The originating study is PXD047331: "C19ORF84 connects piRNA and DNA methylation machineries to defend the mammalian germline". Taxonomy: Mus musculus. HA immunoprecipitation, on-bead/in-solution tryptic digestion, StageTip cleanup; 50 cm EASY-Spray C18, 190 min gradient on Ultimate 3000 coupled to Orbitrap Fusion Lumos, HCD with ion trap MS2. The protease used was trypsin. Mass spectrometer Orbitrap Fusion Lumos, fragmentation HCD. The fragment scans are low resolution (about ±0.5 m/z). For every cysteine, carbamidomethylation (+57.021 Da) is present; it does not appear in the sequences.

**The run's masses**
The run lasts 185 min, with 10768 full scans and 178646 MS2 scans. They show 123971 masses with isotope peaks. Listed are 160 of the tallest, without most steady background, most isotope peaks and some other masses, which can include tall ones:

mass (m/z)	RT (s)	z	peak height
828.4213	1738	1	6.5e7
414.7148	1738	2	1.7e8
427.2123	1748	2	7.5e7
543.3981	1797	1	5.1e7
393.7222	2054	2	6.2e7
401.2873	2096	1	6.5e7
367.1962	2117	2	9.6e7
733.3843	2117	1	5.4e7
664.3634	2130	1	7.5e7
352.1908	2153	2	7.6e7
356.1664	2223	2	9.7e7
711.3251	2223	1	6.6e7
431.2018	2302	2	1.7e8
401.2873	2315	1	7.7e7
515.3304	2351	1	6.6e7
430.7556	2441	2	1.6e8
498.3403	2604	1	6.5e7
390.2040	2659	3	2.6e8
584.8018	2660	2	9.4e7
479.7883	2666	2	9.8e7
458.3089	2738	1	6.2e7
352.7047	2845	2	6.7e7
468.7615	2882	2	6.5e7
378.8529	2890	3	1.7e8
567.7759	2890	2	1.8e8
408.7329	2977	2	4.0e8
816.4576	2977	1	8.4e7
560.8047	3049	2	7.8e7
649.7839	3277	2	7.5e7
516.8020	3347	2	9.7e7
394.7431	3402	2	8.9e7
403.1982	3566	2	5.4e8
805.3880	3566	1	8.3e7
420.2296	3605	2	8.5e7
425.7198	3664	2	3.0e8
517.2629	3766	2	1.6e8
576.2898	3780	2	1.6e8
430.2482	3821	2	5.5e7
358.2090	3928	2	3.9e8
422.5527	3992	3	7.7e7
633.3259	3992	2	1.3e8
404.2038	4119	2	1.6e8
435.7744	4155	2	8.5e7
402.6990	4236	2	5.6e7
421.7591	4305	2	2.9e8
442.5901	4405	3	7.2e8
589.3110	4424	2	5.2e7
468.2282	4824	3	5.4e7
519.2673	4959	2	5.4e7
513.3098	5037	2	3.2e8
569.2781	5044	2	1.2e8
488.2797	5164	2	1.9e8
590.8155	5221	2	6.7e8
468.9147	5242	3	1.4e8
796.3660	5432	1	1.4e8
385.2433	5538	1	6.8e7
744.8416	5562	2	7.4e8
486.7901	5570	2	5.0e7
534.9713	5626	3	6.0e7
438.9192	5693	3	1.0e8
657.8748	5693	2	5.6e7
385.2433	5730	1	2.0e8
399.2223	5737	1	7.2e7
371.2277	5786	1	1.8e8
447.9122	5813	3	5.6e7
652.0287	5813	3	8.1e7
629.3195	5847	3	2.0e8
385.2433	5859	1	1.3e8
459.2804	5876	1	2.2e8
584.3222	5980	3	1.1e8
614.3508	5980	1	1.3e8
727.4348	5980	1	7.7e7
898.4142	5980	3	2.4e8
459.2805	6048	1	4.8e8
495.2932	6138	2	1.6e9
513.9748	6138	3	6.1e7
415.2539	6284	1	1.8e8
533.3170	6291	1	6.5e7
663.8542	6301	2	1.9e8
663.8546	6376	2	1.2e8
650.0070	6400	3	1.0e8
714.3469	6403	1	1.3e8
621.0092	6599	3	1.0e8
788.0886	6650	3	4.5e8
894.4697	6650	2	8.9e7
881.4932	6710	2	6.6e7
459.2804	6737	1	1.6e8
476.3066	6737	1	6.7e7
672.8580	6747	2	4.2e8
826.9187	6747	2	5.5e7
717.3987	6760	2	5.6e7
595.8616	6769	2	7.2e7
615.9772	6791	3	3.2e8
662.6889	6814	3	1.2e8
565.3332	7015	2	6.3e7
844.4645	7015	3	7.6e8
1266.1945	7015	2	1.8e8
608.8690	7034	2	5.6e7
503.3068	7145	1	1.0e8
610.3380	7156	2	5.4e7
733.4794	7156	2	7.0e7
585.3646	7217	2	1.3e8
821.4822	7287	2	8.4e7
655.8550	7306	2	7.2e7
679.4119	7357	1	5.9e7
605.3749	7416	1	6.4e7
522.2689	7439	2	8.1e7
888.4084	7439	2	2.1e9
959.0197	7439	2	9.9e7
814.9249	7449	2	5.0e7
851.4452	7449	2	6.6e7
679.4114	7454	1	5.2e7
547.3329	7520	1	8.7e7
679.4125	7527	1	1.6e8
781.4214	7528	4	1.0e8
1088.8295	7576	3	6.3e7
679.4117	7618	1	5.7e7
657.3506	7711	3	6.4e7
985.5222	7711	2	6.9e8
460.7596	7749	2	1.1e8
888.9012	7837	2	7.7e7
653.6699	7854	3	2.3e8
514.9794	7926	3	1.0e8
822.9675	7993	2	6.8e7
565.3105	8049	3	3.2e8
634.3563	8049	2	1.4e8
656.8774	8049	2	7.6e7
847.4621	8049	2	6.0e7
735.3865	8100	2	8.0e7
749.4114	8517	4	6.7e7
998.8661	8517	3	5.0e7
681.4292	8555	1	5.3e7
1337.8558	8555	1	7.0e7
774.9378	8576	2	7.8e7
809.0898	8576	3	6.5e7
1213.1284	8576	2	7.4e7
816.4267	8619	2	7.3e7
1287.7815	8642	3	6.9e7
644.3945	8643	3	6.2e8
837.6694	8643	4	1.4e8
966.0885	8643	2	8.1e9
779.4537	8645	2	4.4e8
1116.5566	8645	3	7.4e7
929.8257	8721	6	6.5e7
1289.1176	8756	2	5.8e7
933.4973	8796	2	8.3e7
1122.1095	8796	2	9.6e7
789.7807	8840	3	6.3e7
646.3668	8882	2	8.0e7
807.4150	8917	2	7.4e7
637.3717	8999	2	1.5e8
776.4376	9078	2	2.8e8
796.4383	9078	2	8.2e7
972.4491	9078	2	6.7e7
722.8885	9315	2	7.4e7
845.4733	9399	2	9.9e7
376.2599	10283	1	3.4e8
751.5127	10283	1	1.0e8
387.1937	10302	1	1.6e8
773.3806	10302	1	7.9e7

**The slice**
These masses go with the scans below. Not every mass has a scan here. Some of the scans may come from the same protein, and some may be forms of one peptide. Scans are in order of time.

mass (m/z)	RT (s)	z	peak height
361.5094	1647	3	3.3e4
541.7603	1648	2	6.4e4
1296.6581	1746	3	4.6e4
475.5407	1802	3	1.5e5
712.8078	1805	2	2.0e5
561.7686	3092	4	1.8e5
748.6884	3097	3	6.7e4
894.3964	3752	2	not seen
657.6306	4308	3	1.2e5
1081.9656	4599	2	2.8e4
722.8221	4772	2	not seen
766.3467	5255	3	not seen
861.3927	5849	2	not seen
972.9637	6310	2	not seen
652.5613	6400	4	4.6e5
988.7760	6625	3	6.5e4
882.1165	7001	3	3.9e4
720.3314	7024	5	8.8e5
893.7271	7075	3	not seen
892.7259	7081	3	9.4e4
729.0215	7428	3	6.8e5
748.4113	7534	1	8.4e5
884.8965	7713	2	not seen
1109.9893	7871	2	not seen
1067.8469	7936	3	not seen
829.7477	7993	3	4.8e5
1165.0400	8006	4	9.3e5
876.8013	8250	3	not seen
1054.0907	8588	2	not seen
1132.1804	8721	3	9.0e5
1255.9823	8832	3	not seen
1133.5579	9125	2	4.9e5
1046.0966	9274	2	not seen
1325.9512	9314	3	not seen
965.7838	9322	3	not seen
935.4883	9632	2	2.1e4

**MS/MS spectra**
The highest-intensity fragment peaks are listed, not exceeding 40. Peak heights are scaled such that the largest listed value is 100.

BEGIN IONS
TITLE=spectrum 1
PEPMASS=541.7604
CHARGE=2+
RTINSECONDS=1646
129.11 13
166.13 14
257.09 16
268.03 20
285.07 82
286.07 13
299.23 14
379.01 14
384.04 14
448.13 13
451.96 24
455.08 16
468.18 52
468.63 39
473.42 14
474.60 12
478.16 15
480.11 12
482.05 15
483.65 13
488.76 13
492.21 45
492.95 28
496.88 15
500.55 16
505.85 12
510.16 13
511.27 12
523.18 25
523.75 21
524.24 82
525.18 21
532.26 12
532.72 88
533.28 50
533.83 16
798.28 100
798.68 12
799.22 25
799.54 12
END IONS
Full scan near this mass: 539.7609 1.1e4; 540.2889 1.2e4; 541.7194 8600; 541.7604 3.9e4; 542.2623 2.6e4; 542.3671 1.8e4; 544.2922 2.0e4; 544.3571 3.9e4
Best hit: FHSQQHGNK
Confidence: 95%
From: Transmembrane protein 120A (Tmem120a, Q8C1E7)
Assignments: y4 = 455.08 | y7 = 798.28 | y8(2+) = 468.18 | b2 = 285.07 | y1-18 = 129.11 | b4-18 = 482.05 | a2 = 257.09 | parent-18(2+) = 532.72

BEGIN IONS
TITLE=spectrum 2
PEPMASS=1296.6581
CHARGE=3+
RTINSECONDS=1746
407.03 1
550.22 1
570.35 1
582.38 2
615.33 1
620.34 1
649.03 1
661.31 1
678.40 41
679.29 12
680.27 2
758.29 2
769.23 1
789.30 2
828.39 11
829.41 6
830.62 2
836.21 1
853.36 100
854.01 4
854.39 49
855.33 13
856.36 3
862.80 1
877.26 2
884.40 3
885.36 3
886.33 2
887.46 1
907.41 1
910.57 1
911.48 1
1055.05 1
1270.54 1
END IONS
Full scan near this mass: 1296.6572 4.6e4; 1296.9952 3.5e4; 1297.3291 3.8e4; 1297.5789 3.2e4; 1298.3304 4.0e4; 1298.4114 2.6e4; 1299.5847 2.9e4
Best hit: unassigned

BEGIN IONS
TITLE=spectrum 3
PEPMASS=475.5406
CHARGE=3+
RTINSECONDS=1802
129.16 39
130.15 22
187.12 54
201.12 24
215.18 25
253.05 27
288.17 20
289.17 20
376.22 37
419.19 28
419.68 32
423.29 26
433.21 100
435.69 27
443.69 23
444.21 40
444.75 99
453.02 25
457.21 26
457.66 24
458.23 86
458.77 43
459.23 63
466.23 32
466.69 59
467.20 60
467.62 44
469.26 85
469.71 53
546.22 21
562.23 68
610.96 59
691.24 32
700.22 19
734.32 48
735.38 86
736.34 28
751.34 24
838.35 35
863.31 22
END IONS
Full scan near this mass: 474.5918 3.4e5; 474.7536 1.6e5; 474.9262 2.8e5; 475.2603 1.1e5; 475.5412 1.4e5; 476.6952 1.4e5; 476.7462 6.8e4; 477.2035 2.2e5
Best hit: KAEGCSTEEGSGGR
Confidence: 90%
From: Cleavage and polyadenylation specificity factor subunit 1 (Cpsf1, Q9EPU4)
Assignments: y3 = 289.17 | y4 = 376.22 | y5 = 433.21 | y6 = 562.23 | y7 = 691.24 | b5 = 546.22 | b7 = 734.32 | b8 = 863.31 | y2-17 = 215.18 | b8-18(2+) = 423.29 | parent-18(3+) = 469.71

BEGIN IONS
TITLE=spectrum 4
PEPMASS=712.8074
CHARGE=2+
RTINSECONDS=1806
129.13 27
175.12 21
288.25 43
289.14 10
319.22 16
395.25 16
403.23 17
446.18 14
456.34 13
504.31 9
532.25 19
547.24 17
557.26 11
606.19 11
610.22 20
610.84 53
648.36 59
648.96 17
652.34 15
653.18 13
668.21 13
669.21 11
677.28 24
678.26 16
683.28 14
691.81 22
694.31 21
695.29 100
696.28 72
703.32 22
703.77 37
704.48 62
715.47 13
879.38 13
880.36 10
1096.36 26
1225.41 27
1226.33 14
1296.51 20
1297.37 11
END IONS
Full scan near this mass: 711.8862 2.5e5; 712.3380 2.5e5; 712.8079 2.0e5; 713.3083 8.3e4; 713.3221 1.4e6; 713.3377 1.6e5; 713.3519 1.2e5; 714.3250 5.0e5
Best hit: KAEGCSTEEGSGGR
Confidence: 90%
From: Cleavage and polyadenylation specificity factor subunit 1 (Cpsf1, Q9EPU4)
Assignments: y1 = 175.12 | y9 = 879.38 | y11 = 1096.36 | y12 = 1225.41 | y13 = 1296.51 | y13(2+) = 648.96 | parent-18(2+) = 703.77 | y12+i = 1226.33 | y13+i = 1297.37

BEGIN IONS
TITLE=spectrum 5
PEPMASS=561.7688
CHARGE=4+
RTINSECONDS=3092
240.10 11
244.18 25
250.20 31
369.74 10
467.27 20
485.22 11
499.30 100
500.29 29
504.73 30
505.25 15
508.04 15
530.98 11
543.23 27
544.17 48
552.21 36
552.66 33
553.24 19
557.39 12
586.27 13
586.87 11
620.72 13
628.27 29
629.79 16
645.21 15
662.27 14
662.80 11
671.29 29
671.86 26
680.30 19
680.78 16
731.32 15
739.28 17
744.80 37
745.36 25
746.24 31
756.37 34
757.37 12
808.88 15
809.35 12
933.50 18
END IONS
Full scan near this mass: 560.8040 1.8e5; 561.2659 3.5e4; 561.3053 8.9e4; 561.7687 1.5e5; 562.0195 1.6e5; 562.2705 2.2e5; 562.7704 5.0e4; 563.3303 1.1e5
Best hit: KEEEETPKAESTEQEPSAPK
Confidence: 99%
From: Cleavage and polyadenylation specificity factor subunit 1 (Cpsf1, Q9EPU4)
Assignments: y2 = 244.18 | y5 = 499.30 | y5(2+) = 250.20 | y6 = 628.27 | y7 = 756.37 | b5 = 645.21 | b6 = 746.24 | b10(2+) = 586.27 | b11(2+) = 629.79 | b12(2+) = 680.30 | b13(2+) = 744.80 | b14(2+) = 808.88 | y7-17 = 739.28 | b2-18 = 240.10 | b11-18(2+) = 620.72 | b12-18(2+) = 671.29 | parent-18(4+) = 557.39 | y5+i = 500.29 | y7+i = 757.37

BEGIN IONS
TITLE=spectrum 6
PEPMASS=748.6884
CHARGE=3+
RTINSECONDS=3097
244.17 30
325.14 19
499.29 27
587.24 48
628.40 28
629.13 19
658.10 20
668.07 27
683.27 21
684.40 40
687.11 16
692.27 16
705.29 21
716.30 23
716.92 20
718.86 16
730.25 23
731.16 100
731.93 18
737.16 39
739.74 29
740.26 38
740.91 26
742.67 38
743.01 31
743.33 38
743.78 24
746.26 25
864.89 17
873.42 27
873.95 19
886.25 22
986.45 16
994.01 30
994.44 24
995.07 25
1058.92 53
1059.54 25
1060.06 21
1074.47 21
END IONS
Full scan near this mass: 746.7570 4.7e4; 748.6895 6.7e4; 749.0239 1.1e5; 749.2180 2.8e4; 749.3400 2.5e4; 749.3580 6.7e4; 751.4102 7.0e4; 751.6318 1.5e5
The same neutral mass as scan 5, in a different charge state and at about the same time. The peaks in common include scan 5's b6, y2, y5 and y6.
Best hit: KEEEETPKAESTEQEPSAPK
Confidence: 90%
From: Cleavage and polyadenylation specificity factor subunit 1 (Cpsf1, Q9EPU4)
Assignments: y2 = 244.17 | y5 = 499.29 | y6 = 628.40 | y9 = 986.45 | y18(2+) = 994.01 | y19(2+) = 1058.92 | b6 = 746.26 | b15(2+) = 873.42 | parent-18(3+) = 742.67

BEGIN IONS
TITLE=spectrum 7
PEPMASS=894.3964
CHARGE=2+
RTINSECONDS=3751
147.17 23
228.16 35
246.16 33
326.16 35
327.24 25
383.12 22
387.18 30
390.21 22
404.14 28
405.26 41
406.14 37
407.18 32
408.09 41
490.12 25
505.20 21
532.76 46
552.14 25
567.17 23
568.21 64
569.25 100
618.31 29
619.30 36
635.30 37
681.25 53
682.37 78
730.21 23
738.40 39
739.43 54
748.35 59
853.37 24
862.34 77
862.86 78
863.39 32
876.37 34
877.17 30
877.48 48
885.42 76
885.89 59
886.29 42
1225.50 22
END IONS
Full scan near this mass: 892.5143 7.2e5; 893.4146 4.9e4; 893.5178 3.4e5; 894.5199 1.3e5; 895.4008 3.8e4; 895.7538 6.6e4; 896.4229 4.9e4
Best hit: ESLAEEHEGLM[+15.9949]GEGQR
Confidence: 60%
Other contenders: other, probability 40%
From: Cleavage and polyadenylation specificity factor subunit 1 (Cpsf1, Q9EPU4), if the peptide is right
Assignments: y8 = 863.39 | y13(2+) = 730.21 | b4-18 = 383.12 | parent-18(2+) = 885.42

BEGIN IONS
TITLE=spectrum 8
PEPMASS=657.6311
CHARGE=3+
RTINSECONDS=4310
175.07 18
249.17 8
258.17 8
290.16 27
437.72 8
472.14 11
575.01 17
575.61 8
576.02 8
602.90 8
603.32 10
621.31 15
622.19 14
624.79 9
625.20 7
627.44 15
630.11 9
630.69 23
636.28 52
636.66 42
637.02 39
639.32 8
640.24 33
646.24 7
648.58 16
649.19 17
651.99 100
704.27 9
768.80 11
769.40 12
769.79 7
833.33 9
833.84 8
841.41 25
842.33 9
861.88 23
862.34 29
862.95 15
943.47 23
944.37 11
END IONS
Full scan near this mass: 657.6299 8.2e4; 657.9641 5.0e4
Best hit: M[+15.9949]TGEEKEFEAIERDDR
Confidence: 99%
From: Cleavage and polyadenylation specificity factor subunit 1 (Cpsf1, Q9EPU4)
Assignments: y1 = 175.07 | y2 = 290.16 | y7(2+) = 437.72 | y10(2+) = 640.24 | y11(2+) = 704.27 | y12(2+) = 768.80 | y13(2+) = 833.33 | y14(2+) = 862.34 | b2 = 249.17 | b14(2+) = 841.41 | parent-18(3+) = 651.99

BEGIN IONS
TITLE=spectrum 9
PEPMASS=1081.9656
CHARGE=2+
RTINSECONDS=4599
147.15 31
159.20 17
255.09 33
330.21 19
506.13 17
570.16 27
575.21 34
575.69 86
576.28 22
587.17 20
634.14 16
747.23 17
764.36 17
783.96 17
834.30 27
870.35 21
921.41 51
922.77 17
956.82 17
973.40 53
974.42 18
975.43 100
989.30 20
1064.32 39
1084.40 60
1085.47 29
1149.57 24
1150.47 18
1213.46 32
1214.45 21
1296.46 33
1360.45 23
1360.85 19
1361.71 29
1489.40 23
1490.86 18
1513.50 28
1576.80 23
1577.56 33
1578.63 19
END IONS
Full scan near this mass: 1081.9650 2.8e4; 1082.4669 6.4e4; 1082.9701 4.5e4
Best hit: SVASNQSEM[+15.9949]EYSSLQDM[+15.9949]PK
Confidence: 99%
From: Cell cycle and apoptosis regulator protein 2 (Ccar2, Q8VDP4)
Assignments: y1 = 147.15 | y4 = 506.13 | y5 = 634.14 | y6 = 747.23 | y7 = 834.30 | y8 = 921.41 | y9 = 1084.40 | y10 = 1213.46 | y11 = 1360.45 | y12 = 1489.40 | y17(2+) = 989.30 | b6 = 587.17 | b6-17 = 570.16 | y9+i = 1085.47 | y10+i = 1214.45

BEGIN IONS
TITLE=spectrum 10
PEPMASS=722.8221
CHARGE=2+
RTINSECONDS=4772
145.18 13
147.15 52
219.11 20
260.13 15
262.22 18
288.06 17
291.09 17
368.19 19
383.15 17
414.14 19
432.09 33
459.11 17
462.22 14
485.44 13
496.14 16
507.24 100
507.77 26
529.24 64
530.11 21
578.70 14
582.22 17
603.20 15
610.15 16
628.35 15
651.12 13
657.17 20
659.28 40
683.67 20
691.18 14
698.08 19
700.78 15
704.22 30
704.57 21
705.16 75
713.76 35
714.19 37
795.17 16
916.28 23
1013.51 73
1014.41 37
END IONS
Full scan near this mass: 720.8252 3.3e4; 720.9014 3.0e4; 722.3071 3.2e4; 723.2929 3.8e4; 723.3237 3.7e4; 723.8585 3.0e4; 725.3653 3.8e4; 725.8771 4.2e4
Best hit: GSDGDPGACVPGDLK
Confidence: 99%
From: Lysine-specific demethylase 9 (Rsbn1, Q80T69)
Assignments: y1 = 147.15 | y6 = 628.35 | y10 = 1013.51 | y10(2+) = 507.24 | b2 = 145.18 | b8 = 657.17 | y2 or b3 = 260.13 | b5-18 or y4-18 = 414.14 | b5 or y4 = 432.09 | y5 or b6 = 529.24 | b10 or y9 = 916.28 | parent-18(2+) = 714.19 | y10+i = 1014.41

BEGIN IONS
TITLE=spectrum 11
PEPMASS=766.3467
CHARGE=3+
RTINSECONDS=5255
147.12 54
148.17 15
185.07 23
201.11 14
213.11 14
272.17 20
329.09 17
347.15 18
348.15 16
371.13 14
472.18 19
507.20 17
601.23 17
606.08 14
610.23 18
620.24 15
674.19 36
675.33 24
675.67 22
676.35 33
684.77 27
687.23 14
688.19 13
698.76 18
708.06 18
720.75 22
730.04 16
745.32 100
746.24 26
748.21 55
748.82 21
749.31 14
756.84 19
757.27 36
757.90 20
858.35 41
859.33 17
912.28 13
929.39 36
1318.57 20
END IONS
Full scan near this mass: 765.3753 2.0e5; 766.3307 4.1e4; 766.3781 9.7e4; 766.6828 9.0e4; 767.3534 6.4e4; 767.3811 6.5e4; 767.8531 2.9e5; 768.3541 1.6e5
Best hit: AKEEASAM[+15.9949]EEEM[+15.9949]ALAEEQLR
Confidence: 90%
From: Pre-mRNA-splicing factor ATP-dependent RNA helicase PRP16 (Dhx38, Q80X98)
Assignments: y5 = 674.19 | y6 = 745.32 | y7 = 858.35 | y8 = 929.39 | b3 = 329.09 | b7 = 687.23 | b12(2+) = 684.77 | b13(2+) = 720.75 | b12-18(2+) = 675.67 | y6+i = 746.24 | y7+i = 859.33

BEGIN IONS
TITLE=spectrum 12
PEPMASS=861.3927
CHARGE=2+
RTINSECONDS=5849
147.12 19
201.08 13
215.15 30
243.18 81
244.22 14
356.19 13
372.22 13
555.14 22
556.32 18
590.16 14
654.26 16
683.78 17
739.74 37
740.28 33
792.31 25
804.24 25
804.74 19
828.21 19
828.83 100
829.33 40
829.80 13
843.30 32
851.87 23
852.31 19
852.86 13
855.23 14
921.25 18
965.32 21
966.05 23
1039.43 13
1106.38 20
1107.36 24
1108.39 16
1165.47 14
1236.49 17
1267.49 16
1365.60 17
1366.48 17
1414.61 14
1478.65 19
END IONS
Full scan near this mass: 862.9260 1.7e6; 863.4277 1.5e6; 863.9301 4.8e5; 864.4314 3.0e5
Best hit: IELEEWEHVTCM[+15.9949]K at M+2
Confidence: 99%
From: Cleavage and polyadenylation specificity factor subunit 1 (Cpsf1, Q9EPU4)
Assignments: y1 = 147.12 | y4 = 555.14 | y5 = 654.26 | y8 = 1106.38 | y11(2+) = 739.74 | y12(2+) = 804.24 | b2 = 243.18 | b3 = 356.19 | b9 = 1165.47 | a2 = 215.15

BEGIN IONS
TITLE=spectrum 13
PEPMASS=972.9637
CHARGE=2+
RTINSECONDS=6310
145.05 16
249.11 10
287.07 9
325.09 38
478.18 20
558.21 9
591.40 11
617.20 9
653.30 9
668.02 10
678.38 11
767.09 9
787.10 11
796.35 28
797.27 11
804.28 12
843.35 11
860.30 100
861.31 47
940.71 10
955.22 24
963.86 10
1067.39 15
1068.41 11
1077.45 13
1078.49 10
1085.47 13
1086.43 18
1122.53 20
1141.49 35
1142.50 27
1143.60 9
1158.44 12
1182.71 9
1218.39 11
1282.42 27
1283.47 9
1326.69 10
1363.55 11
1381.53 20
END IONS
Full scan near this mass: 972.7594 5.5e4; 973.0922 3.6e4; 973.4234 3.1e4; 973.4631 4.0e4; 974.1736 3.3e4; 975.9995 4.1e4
Best hit: TQGM[+15.9949]IQEPALPPGWEM[+15.9949]K
Confidence: 90%
From: NEDD4-like E3 ubiquitin-protein ligase WWP2 (Wwp2, Q9DBH0)
Assignments: y7 = 860.30 | y10 = 1141.49 | b3 = 287.07 | b7 = 804.28 | b10 = 1085.47 | b11 = 1182.71 | y7-17 = 843.35 | y12-17 = 1381.53 | b7-17 = 787.10 | b10-18 = 1067.39 | b9-17 or y8-18 = 955.22 | parent-18(2+) = 963.86 | y7+i = 861.31 | y10+i = 1142.50

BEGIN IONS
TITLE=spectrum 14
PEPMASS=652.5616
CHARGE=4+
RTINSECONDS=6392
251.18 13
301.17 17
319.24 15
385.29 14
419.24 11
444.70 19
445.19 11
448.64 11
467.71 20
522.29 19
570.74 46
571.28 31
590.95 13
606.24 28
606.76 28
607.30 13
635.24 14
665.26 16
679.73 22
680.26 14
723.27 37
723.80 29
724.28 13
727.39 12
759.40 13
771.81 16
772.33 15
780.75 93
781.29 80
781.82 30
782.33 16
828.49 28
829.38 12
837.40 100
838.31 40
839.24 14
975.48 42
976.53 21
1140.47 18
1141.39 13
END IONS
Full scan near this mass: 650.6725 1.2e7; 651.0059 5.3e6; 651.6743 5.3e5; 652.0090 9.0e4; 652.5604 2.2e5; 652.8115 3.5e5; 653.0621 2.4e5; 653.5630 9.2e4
Best hit: LHPM[+15.9949]GIDGPIDSFAPFHNVNCPR
Confidence: 99%
From: Cleavage and polyadenylation specificity factor subunit 1 (Cpsf1, Q9EPU4)
Assignments: y6 = 759.40 | y7(2+) = 448.64 | y8(2+) = 522.29 | y9 = 1140.47 | y9(2+) = 570.74 | y10(2+) = 606.24 | y11(2+) = 679.73 | y12(2+) = 723.27 | y13(2+) = 780.75 | y15(3+) = 590.95 | b2 = 251.18 | b6 = 665.26 | b8(2+) = 419.24 | b9(2+) = 467.71 | y14-18(2+) = 828.49 | b8 or y14(2+) = 837.40 | y9+i = 1141.39

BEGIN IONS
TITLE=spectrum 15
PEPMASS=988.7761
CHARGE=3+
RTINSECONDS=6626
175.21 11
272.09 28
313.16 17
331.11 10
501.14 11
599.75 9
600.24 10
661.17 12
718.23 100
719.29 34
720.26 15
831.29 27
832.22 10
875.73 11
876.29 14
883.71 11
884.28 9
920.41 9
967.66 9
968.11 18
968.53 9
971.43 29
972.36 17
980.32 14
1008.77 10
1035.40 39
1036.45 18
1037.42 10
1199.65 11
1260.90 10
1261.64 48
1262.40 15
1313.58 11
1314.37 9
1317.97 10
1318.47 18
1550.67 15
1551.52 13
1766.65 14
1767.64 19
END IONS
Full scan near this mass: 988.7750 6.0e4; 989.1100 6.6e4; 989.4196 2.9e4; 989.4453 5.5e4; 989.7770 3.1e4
Best hit: TTQLTQYLHEDGYTDYGM[+15.9949]IGCTQPR
Confidence: 99%
From: Pre-mRNA-splicing factor ATP-dependent RNA helicase PRP16 (Dhx38, Q80X98)
Assignments: y2 = 272.09 | y4 = 501.14 | y5 = 661.17 | y6 = 718.23 | y7 = 831.29 | y9 = 1035.40 | y15(2+) = 875.73 | y17(2+) = 1008.77 | y21(2+) = 1260.90 | y22(2+) = 1317.97 | b3 = 331.11 | b13 = 1550.67 | b15 = 1766.65 | b15(2+) = 883.71 | b3-18 = 313.16 | y11 or b11-17 = 1313.58 | y6+i = 719.29 | y7+i = 832.22 | y9+i = 1036.45 | b13+i = 1551.52

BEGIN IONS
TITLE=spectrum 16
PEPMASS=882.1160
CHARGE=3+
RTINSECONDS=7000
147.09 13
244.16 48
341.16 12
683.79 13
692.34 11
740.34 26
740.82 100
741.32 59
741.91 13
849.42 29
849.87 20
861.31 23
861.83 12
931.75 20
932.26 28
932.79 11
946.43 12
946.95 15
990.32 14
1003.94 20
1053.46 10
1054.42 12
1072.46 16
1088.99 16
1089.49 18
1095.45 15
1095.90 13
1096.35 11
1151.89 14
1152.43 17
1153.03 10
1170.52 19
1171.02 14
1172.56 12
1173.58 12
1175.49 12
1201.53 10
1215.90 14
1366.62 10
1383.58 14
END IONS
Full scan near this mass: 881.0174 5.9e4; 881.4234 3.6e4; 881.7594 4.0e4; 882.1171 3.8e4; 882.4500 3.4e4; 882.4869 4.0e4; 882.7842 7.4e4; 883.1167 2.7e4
Best hit: VPGSQLTVGYM[+15.9949]EEHGFTEPILVPK
Confidence: 90%
From: Lysine-specific demethylase PHF2 (Phf2, Q9WTU0)
Assignments: y1 = 147.09 | y2 = 244.16 | y12 = 1366.62 | y12(2+) = 683.79 | y16(2+) = 932.26 | y19(2+) = 1088.99 | y20(2+) = 1152.43 | y23(3+) = 849.42 | b4 = 341.16 | b18(2+) = 990.32 | b20(2+) = 1095.45 | b21(2+) = 1151.89 | b22(2+) = 1201.53

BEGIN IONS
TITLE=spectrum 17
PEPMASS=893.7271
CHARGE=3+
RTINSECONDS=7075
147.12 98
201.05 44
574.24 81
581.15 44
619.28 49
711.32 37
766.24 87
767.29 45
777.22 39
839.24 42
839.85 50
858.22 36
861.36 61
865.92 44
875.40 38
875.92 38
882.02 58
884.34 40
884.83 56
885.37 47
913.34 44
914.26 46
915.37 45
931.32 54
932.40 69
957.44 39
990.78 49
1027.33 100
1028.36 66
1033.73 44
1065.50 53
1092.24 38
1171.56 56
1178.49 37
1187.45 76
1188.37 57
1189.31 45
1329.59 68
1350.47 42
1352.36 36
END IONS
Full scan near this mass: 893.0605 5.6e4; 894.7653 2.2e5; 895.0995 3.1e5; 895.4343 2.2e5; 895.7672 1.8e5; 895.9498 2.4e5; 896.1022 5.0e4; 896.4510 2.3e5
Best hit: QAHPPTGLEFTM[+15.9949]YCNFFNNSER at M+3
Confidence: 75%
Other contenders: QAHP[+15.9949]PTGLEFTMYCNFFNNSER at M+3, probability 5%; QAHPP[+15.9949]TGLEFTMYCNFFNNSER at M+3, probability 5%; other, probability 15%
Positional isomers that this scan does not fully resolve.
From: Cleavage and polyadenylation specificity factor subunit 1 (Cpsf1, Q9EPU4)
Assignments (best match): y5 = 619.28 | y6 = 766.24 | y7 = 913.34 | y8 = 1027.33 | y9 = 1187.45 | y10 = 1350.47 | b9 = 931.32 | y6+i = 767.29 | y8+i = 1028.36 | y9+i = 1188.37

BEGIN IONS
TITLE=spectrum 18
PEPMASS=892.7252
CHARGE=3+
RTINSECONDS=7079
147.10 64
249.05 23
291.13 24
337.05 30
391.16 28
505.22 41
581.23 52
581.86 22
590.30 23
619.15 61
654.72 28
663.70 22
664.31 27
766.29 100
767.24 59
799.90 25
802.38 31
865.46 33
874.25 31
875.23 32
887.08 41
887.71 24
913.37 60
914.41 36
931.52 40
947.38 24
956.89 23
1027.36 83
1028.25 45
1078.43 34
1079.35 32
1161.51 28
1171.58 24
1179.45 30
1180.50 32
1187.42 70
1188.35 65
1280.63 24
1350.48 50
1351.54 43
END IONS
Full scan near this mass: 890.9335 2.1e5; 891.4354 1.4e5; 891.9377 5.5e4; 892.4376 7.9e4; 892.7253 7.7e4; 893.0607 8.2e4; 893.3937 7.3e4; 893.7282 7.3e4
Best hit: QAHPPTGLEFTM[+15.9949]YCNFFNNSER
Confidence: 99%
From: Cleavage and polyadenylation specificity factor subunit 1 (Cpsf1, Q9EPU4)
Assignments: y3 = 391.16 | y4 = 505.22 | y5 = 619.15 | y6 = 766.29 | y7 = 913.37 | y8 = 1027.36 | y9 = 1187.42 | y10 = 1350.48 | y12(2+) = 799.90 | b3 = 337.05 | b8 = 802.38 | b9 = 931.52 | b10 = 1078.43 | b11 = 1179.45 | b11(2+) = 590.30 | b12(2+) = 664.31 | b11-18(2+) = 581.23 | b12-18(2+) = 654.72 | b16-17(2+) or b16-18(2+) = 947.38 | b11-18 or y19-18(2+) = 1161.51 | y6+i = 767.24 | y7+i = 914.41 | y8+i = 1028.25 | y9+i = 1188.35 | y10+i = 1351.54

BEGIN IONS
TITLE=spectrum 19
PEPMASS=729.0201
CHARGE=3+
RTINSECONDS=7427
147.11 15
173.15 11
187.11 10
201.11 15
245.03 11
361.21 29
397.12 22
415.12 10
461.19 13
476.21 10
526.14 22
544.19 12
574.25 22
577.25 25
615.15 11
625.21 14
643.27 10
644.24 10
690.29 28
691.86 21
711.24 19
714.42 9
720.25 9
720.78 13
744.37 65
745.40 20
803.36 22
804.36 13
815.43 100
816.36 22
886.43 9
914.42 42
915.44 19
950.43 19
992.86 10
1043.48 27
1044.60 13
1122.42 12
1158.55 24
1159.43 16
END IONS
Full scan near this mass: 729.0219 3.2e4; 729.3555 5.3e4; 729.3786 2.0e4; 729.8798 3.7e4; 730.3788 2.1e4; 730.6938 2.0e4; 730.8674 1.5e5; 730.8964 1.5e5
Best hit: VTEENKEEYIM[+15.9949]LLTDWR
Confidence: 99%
From: NEDD4-like E3 ubiquitin-protein ligase WWP2 (Wwp2, Q9DBH0)
Assignments: y2 = 361.21 | y3 = 476.21 | y4 = 577.25 | y5 = 690.29 | y6 = 803.36 | y7 = 950.43 | y15(2+) = 992.86 | y16(2+) = 1043.48 | b2 = 201.11 | b9 = 1122.42 | b11(2+) = 691.86 | a2 = 173.15 | y6+i = 804.36

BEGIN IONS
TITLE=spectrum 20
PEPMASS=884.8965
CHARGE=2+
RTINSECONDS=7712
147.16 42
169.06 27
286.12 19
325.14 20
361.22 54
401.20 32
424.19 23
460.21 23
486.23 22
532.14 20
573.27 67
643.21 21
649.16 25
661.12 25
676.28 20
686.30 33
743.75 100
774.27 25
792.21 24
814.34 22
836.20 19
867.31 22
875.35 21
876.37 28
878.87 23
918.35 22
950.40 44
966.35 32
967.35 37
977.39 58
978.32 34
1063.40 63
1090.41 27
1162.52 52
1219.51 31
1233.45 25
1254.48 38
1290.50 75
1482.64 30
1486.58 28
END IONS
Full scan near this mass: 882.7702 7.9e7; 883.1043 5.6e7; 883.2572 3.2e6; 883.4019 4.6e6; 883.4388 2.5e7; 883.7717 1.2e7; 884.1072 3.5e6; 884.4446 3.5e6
Best hit: EN[+0.9840]GTM[+15.9949]EIYQLPDWR
Confidence: 95%
From: Cleavage and polyadenylation specificity factor subunit 1 (Cpsf1, Q9EPU4)
Assignments: y2 = 361.22 | y4 = 573.27 | y5 = 686.30 | y6 = 814.34 | y7 = 977.39 | y8 = 1090.41 | y9 = 1219.51 | b7 = 792.21 | b5-18 = 532.14 | b6-18 = 661.12 | b7-18 = 774.27 | y7+i = 978.32

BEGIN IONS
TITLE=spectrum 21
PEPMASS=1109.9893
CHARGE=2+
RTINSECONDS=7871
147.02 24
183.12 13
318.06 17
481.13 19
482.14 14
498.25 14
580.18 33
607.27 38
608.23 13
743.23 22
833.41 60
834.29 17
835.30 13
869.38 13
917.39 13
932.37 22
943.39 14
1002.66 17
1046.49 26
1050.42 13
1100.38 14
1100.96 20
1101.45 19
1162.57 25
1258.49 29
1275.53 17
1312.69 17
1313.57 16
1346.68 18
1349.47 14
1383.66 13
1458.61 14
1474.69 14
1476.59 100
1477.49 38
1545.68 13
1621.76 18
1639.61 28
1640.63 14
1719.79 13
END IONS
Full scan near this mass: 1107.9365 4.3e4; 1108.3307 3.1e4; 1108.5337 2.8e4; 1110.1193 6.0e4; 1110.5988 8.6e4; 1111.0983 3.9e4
Best hit: DSDYVYPSLESDEDNPVFK
Confidence: 90%
From: Lysine-specific demethylase PHF2 (Phf2, Q9WTU0)
Assignments: y1 = 147.02 | y9 = 1050.42 | y13 = 1476.59 | y14 = 1639.61 | b3 = 318.06 | b4 = 481.13 | b5 = 580.18 | b6 = 743.23 | y11-17 = 1275.53 | y13-18 = 1458.61 | y14-18 = 1621.76 | parent-18(2+) = 1100.96 | y13+i = 1477.49 | y14+i = 1640.63

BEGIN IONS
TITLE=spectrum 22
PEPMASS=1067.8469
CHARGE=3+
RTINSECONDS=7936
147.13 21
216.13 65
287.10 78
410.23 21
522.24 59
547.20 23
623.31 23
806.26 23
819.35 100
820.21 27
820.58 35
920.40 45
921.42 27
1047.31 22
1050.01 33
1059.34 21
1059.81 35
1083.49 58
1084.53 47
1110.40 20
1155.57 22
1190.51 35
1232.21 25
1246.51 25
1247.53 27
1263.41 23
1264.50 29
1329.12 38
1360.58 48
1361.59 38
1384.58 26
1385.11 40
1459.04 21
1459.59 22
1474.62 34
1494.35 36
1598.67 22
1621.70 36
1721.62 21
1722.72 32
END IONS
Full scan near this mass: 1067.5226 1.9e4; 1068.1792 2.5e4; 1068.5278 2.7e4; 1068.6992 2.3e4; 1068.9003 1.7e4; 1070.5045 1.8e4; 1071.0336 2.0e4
Best hit: SQAFLEM[+15.9949]ASEEAAVTM[+15.9949]INYYTPVTPHLR
Confidence: 99%
From: Polypyrimidine tract-binding protein 3 (Ptbp3, Q8BHD7)
Assignments: y4 = 522.24 | y5 = 623.31 | y7 = 819.35 | y7(2+) = 410.23 | y8 = 920.40 | y9 = 1083.49 | y10 = 1246.51 | y11 = 1360.58 | y21(2+) = 1190.51 | y22(2+) = 1263.41 | y24(2+) = 1385.11 | b2 = 216.13 | b3 = 287.10 | b5 = 547.20 | b10 = 1110.40 | b19(2+) = 1059.81 | b7-17 = 806.26 | y7+i = 820.21 | y9+i = 1084.53 | y11+i = 1361.59

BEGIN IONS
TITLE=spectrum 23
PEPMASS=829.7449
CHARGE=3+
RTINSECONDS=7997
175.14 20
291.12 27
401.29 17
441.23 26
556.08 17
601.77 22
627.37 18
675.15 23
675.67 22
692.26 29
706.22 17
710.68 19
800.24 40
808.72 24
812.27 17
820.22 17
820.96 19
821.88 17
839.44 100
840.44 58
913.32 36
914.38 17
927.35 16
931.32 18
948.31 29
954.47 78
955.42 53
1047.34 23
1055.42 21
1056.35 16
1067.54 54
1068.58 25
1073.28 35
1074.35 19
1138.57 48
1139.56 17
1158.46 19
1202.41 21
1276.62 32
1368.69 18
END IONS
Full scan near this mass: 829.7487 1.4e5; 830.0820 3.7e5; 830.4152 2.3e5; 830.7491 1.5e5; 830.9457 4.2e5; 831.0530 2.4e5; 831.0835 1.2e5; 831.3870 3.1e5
Best hit: ARGEAAEDLCEM[+15.9949]ALDPDLLLLR
Confidence: 99%
From: Cell cycle and apoptosis regulator protein 2 (Ccar2, Q8VDP4)
Assignments: y1 = 175.14 | y3 = 401.29 | y5 = 627.37 | y7 = 839.44 | y8 = 954.47 | y9 = 1067.54 | y10 = 1138.57 | b6 = 556.08 | b8 = 800.24 | b9 = 913.32 | b10 = 1073.28 | b11 = 1202.41 | b11(2+) = 601.77 | b12(2+) = 675.15 | b13(2+) = 710.68 | b17(2+) = 931.32 | b10-18 = 1055.42 | y7+i = 840.44 | b9+i = 914.38 | y8+i = 955.42 | y9+i = 1068.58 | b10+i = 1074.35 | y10+i = 1139.56

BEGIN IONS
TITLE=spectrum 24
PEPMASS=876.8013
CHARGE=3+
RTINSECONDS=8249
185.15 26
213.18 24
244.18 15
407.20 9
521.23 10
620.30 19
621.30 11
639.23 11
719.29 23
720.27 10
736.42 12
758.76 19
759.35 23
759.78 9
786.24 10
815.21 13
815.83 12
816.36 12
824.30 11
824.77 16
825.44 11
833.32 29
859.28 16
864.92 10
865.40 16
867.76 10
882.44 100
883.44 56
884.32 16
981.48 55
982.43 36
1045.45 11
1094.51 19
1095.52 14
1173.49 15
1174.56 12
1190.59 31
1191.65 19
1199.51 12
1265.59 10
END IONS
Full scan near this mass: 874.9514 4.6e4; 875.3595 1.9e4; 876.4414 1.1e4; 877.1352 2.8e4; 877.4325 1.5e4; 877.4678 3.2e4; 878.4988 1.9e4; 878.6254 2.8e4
Best hit: LVEGILHAPDAGW[+3.9949]GNLVYVVNYPK
Confidence: 90%
From: TAR DNA-binding protein 43 (Tardbp, Q921F2)
Assignments: y2 = 244.18 | y3 = 407.20 | y4 = 521.23 | y5 = 620.30 | y6 = 719.29 | y7 = 882.44 | y8 = 981.48 | y9 = 1094.51 | y11 = 1265.59 | b2 = 213.18 | b8 = 833.32 | b10 = 1045.45 | b12 = 1173.49 | b16(2+) = 824.77 | y10-18 = 1190.59 | b15-18(2+) = 758.76 | b17-18(2+) = 864.92 | a2 = 185.15 | y6+i = 720.27 | y7+i = 883.44 | y8+i = 982.43 | y9+i = 1095.52 | b12+i = 1174.56 | y10-18+i = 1191.65

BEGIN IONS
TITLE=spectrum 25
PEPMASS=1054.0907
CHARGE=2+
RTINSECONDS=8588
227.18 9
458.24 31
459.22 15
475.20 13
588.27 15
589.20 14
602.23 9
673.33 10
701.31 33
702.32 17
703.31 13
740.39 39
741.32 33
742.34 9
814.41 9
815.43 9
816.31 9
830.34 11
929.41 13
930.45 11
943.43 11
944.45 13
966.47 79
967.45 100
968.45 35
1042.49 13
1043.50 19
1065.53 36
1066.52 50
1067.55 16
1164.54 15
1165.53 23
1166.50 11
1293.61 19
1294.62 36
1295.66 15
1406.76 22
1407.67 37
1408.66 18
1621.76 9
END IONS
Best hit: ILIM[+15.9949]DVIEVVPEPGQPLTK
Confidence: 99%
From: Cleavage and polyadenylation specificity factor subunit 1 (Cpsf1, Q9EPU4)
Assignments: y4 = 458.24 | y7 = 740.39 | y9 = 966.47 | y10 = 1065.53 | y11 = 1164.54 | y12 = 1293.61 | y13 = 1406.76 | b2 = 227.18 | b5 = 602.23 | b6 = 701.31 | b7 = 814.41 | b8 = 943.43 | b9 = 1042.49 | a6 = 673.33 | b6+i = 702.32

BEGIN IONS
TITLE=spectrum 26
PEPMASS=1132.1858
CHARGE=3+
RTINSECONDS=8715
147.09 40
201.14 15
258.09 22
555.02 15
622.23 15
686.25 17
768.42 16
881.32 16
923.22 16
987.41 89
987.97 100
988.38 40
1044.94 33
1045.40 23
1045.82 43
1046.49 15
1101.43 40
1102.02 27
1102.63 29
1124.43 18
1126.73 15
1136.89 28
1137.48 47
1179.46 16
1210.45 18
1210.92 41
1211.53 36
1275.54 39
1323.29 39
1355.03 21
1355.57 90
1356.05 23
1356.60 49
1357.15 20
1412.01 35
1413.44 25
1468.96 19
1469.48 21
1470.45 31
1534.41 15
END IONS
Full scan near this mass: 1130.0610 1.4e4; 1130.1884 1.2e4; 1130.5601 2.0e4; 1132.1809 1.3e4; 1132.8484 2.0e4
Best hit: GEAAEDLCEM[+15.9949]ALDPDLLLLRDDGEDEFAGAK
Confidence: 99%
From: Cell cycle and apoptosis regulator protein 2 (Ccar2, Q8VDP4)
Assignments: y1 = 147.09 | y6 = 622.23 | y9 = 923.22 | y14(2+) = 768.42 | y16(2+) = 881.32 | y18(2+) = 987.97 | y19(2+) = 1044.94 | y20(2+) = 1101.43 | y21(2+) = 1137.48 | y22(2+) = 1210.92 | y23(2+) = 1275.54 | y24(2+) = 1355.57 | y25(2+) = 1412.01 | y26(2+) = 1469.48 | b3 = 258.09 | b7 = 686.25 | b21(2+) = 1179.46 | y2-17 = 201.14

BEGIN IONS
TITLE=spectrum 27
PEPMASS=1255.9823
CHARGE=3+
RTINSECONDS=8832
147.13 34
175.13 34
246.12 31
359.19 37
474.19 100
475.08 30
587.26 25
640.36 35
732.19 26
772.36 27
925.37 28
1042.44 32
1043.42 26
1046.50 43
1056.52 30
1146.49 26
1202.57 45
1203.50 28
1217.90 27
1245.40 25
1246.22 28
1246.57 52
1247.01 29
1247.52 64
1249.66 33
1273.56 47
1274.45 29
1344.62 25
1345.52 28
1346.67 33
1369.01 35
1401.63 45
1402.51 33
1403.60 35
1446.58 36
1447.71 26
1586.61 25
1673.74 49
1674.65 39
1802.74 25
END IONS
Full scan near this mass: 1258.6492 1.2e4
Best hit: LPPLPGRPYDLAATVATDLESGGAGAACSSNNPALLAR at M+2
Confidence: 90%
From: Krueppel-like factor 4 (Klf4, Q60793)
Assignments: y1 = 175.13 | y2 = 246.12 | y3 = 359.19 | y6 = 640.36 | y10 = 1042.44 | y11 = 1202.57 | y12 = 1273.56 | y13 = 1344.62 | y14 = 1401.63 | y18 = 1673.74 | y19 = 1802.74 | y37(3+) = 1217.90 | b14(2+) = 732.19 | b18(2+) = 925.37 | b20(2+) = 1046.50 | b23(2+) = 1146.49 | b26(2+) = 1246.57 | b15-18(2+) = 772.36 | y10+i = 1043.42 | y11+i = 1203.50 | y12+i = 1274.45 | y14+i = 1402.51 | y18+i = 1674.65

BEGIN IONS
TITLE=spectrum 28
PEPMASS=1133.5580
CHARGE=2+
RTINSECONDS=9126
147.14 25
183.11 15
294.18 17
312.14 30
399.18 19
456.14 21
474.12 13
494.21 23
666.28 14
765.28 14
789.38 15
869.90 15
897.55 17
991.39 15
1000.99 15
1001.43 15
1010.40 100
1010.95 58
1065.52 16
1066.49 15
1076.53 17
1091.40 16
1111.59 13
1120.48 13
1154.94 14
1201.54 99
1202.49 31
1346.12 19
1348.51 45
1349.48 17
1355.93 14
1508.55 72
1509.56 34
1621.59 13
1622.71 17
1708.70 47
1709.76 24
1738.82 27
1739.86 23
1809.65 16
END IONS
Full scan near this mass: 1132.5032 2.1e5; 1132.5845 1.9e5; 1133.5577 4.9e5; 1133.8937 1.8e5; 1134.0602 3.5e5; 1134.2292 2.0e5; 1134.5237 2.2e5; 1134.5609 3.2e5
Best hit: FVPLTSICFPDSLLQDEER
Confidence: 90%
From: Proline-rich protein 12 (Prr12, E9PYL2)
Assignments: y6 = 789.38 | y10 = 1201.54 | y11 = 1348.51 | y12 = 1508.55 | y13 = 1621.59 | y14 = 1708.70 | y15 = 1809.65 | y17(2+) = 1010.40 | b9 = 1065.52 | y17-18(2+) = 1001.43 | y10+i = 1202.49 | y11+i = 1349.48 | y12+i = 1509.56 | y14+i = 1709.76

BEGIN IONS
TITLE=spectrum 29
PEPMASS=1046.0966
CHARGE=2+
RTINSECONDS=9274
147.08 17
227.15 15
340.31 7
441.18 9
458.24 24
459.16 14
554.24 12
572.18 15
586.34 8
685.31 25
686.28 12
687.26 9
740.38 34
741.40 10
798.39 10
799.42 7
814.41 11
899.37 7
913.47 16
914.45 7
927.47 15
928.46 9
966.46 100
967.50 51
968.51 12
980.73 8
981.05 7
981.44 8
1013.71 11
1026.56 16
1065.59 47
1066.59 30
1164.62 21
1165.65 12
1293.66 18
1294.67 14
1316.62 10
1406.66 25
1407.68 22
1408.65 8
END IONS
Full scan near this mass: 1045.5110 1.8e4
Compared with scan 25, this peptide measures about 15.99 Da lighter. Shared peaks include that scan's b2, y4, y7, y9, y10, y11, y12 and y13. Moved by the same mass: scan 25's b6 to 685.31, b7 to 798.39, b8 to 927.47, b9 to 1026.56.
Best hit: ILIMDVIEVVPEPGQPLTK
Confidence: 99%
From: Cleavage and polyadenylation specificity factor subunit 1 (Cpsf1, Q9EPU4)
Assignments: y1 = 147.08 | y4 = 458.24 | y7 = 740.38 | y9 = 966.46 | y10 = 1065.59 | y11 = 1164.62 | y12 = 1293.66 | y13 = 1406.66 | b2 = 227.15 | b3 = 340.31 | b6 = 685.31 | b7 = 798.39 | b8 = 927.47 | b9 = 1026.56 | y4-17 = 441.18 | y18-18(2+) = 980.73 | a8 = 899.37 | b6+i = 686.28 | y7+i = 741.40 | b8+i = 928.46 | y9+i = 967.50 | y10+i = 1066.59 | y11+i = 1165.65 | y12+i = 1294.67 | y13+i = 1407.68

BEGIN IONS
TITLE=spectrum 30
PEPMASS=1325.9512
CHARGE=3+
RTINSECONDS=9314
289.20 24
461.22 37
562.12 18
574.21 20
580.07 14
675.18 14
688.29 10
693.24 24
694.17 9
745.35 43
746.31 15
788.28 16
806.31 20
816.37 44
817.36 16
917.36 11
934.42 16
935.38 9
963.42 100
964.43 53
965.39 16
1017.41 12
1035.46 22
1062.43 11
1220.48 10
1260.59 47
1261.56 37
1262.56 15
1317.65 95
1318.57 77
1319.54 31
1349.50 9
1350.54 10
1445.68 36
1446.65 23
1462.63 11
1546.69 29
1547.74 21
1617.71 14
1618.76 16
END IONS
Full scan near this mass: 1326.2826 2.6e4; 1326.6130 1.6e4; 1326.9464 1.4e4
Best hit: EDSTM[+15.9949]ILQTGQEIM[+15.9949]ELDTSGFATQGPTVFAGNIGDNR
Confidence: 99%
From: Cleavage and polyadenylation specificity factor subunit 1 (Cpsf1, Q9EPU4)
Assignments: y2 = 289.20 | y4 = 461.22 | y5 = 574.21 | y6 = 688.29 | y7 = 745.35 | y8 = 816.37 | y9 = 963.42 | y10 = 1062.43 | y12 = 1260.59 | y13 = 1317.65 | y14 = 1445.68 | y15 = 1546.69 | y16 = 1617.71 | b5 = 580.07 | b6 = 693.24 | b7 = 806.31 | b8 = 934.42 | b9 = 1035.46 | b11 = 1220.48 | b12 = 1349.50 | b13 = 1462.63 | b5-18 = 562.12 | b7-18 = 788.28 | b8-17 = 917.36 | b9-18 = 1017.41 | b6-18 or b12(2+) = 675.18 | b6+i = 694.17 | y7+i = 746.31 | y8+i = 817.36 | b8+i = 935.38 | y9+i = 964.43 | y12+i = 1261.56 | y13+i = 1318.57 | y14+i = 1446.65 | y15+i = 1547.74 | y16+i = 1618.76

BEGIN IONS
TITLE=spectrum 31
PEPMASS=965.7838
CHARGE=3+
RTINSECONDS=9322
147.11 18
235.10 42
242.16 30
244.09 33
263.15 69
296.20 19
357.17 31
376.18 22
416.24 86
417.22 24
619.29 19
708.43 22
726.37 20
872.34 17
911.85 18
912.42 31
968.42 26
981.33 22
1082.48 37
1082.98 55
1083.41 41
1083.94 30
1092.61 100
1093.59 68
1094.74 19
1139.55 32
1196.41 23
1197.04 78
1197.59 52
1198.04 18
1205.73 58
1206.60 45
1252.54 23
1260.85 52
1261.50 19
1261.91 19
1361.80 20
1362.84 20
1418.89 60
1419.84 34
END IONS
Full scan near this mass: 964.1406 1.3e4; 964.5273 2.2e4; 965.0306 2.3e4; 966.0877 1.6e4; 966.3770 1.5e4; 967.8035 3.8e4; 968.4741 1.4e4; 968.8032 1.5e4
Best hit: DFLQDIDLICSNALEYNPDKDPGDK
Confidence: 90%
From: ATPase family, AAA domain containing 2B (Atad2b, E9Q166)
Assignments: y1 = 147.11 | y4 = 416.24 | y16(2+) = 911.85 | y19(2+) = 1082.98 | y21(2+) = 1197.04 | y22(2+) = 1260.85 | b2 = 263.15 | b3 = 376.18 | b5 = 619.29 | a2 = 235.10 | y17(2+) or y9-17 = 968.42 | y4+i = 417.22

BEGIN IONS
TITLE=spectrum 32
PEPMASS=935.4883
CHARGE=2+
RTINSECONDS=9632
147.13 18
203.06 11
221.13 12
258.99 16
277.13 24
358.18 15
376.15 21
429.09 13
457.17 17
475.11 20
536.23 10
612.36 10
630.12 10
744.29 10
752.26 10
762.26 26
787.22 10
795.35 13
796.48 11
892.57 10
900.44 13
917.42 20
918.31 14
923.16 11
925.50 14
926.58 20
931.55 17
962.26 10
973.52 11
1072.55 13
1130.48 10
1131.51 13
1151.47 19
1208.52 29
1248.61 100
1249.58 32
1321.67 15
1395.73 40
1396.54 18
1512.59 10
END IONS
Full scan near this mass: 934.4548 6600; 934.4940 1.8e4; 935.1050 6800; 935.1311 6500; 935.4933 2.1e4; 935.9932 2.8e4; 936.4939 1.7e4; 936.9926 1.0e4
Best hit: EM[+15.9949]VVFPLLYPEIFEK
Confidence: 99%
From: ATPase family, AAA domain containing 2B (Atad2b, E9Q166)
Assignments: y1 = 147.13 | y4 = 536.23 | y6 = 762.26 | y7 = 925.50 | y9 = 1151.47 | y10 = 1248.61 | y11 = 1395.73 | b2 = 277.13 | b3 = 376.15 | b4 = 475.11 | y6-18 = 744.29 | b2-18 = 258.99 | b3-18 = 358.18 | b4-18 = 457.17 | parent-18(2+) = 926.58 | y10+i = 1249.58 | y11+i = 1396.54

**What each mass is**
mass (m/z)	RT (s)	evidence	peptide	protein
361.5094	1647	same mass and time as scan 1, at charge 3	FHSQQHGNK	Tmem120a
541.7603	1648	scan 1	FHSQQHGNK	Tmem120a
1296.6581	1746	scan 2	unknown	-
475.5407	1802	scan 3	KAEGCSTEEGSGGR	Cpsf1
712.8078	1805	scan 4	KAEGCSTEEGSGGR	Cpsf1
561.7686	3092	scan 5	KEEEETPKAESTEQEPSAPK	Cpsf1
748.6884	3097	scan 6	KEEEETPKAESTEQEPSAPK	Cpsf1
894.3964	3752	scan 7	ESLAEEHEGLM[+15.9949]GEGQR (uncertain)	Cpsf1, if the peptide is right
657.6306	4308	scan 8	M[+15.9949]TGEEKEFEAIERDDR	Cpsf1
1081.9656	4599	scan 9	SVASNQSEM[+15.9949]EYSSLQDM[+15.9949]PK	Ccar2
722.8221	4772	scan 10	GSDGDPGACVPGDLK	Rsbn1
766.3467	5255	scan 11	AKEEASAM[+15.9949]EEEM[+15.9949]ALAEEQLR	Dhx38
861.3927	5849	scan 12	IELEEWEHVTCM[+15.9949]K at M+2	Cpsf1
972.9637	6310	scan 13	TQGM[+15.9949]IQEPALPPGWEM[+15.9949]K	Wwp2
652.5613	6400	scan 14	LHPM[+15.9949]GIDGPIDSFAPFHNVNCPR	Cpsf1
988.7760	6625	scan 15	TTQLTQYLHEDGYTDYGM[+15.9949]IGCTQPR	Dhx38
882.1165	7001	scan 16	VPGSQLTVGYM[+15.9949]EEHGFTEPILVPK	Phf2
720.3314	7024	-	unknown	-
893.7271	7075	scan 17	QAHPPTGLEFTM[+15.9949]YCNFFNNSER at M+3 (site uncertain)	Cpsf1
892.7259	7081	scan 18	QAHPPTGLEFTM[+15.9949]YCNFFNNSER	Cpsf1
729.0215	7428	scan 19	VTEENKEEYIM[+15.9949]LLTDWR	Wwp2
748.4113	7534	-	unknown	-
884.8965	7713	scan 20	EN[+0.9840]GTM[+15.9949]EIYQLPDWR	Cpsf1
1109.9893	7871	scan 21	DSDYVYPSLESDEDNPVFK	Phf2
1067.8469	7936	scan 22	SQAFLEM[+15.9949]ASEEAAVTM[+15.9949]INYYTPVTPHLR	Ptbp3
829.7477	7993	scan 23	ARGEAAEDLCEM[+15.9949]ALDPDLLLLR	Ccar2
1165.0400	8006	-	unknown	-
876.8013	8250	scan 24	LVEGILHAPDAGW[+3.9949]GNLVYVVNYPK	Tardbp
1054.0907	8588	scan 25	ILIM[+15.9949]DVIEVVPEPGQPLTK	Cpsf1
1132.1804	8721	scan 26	GEAAEDLCEM[+15.9949]ALDPDLLLLRDDGEDEFAGAK	Ccar2
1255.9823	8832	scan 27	LPPLPGRPYDLAATVATDLESGGAGAACSSNNPALLAR at M+2	Klf4
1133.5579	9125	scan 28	FVPLTSICFPDSLLQDEER	Prr12
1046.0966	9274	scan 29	ILIMDVIEVVPEPGQPLTK	Cpsf1
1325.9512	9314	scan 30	EDSTM[+15.9949]ILQTGQEIM[+15.9949]ELDTSGFATQGPTVFAGNIGDNR	Cpsf1
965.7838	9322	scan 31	DFLQDIDLICSNALEYNPDKDPGDK	Atad2b
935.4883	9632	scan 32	EM[+15.9949]VVFPLLYPEIFEK	Atad2b

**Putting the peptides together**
- Scans 3, 4, 5, 6, 8, 12, 14, 17, 18, 20, 25, 29 and 30: 9 peptides of Cleavage and polyadenylation specificity factor subunit 1 (Cpsf1, Q9EPU4). These scans cover residues 7-28, 543-562, 578-614, 788-801, 910-923, 961-983, 1048-1063, 1090-1102 and 1137-1155 of its 1441 residues. Scan 7 may belong here too.
- Scans 9, 23 and 26: 3 peptides of Cell cycle and apoptosis regulator protein 2 (Ccar2, Q8VDP4). These scans cover residues 634-666 and 674-692 of its 922 residues.
- Scans 11 and 15: 2 peptides of Pre-mRNA-splicing factor ATP-dependent RNA helicase PRP16 (Dhx38, Q80X98). These scans cover residues 563-587 and 1166-1185 of its 1228 residues.
- Scans 13 and 19: 2 peptides of NEDD4-like E3 ubiquitin-protein ligase WWP2 (Wwp2, Q9DBH0). These scans cover residues 437-453 and 696-712 of its 870 residues.
- Scans 16 and 21: 2 peptides of Lysine-specific demethylase PHF2 (Phf2, Q9WTU0). These scans cover residues 108-131 and 866-884 of its 1096 residues.
- Scans 31 and 32: 2 peptides of ATPase family, AAA domain containing 2B (Atad2b, E9Q166). These scans cover residues 413-427 and 1024-1048 of its 1460 residues.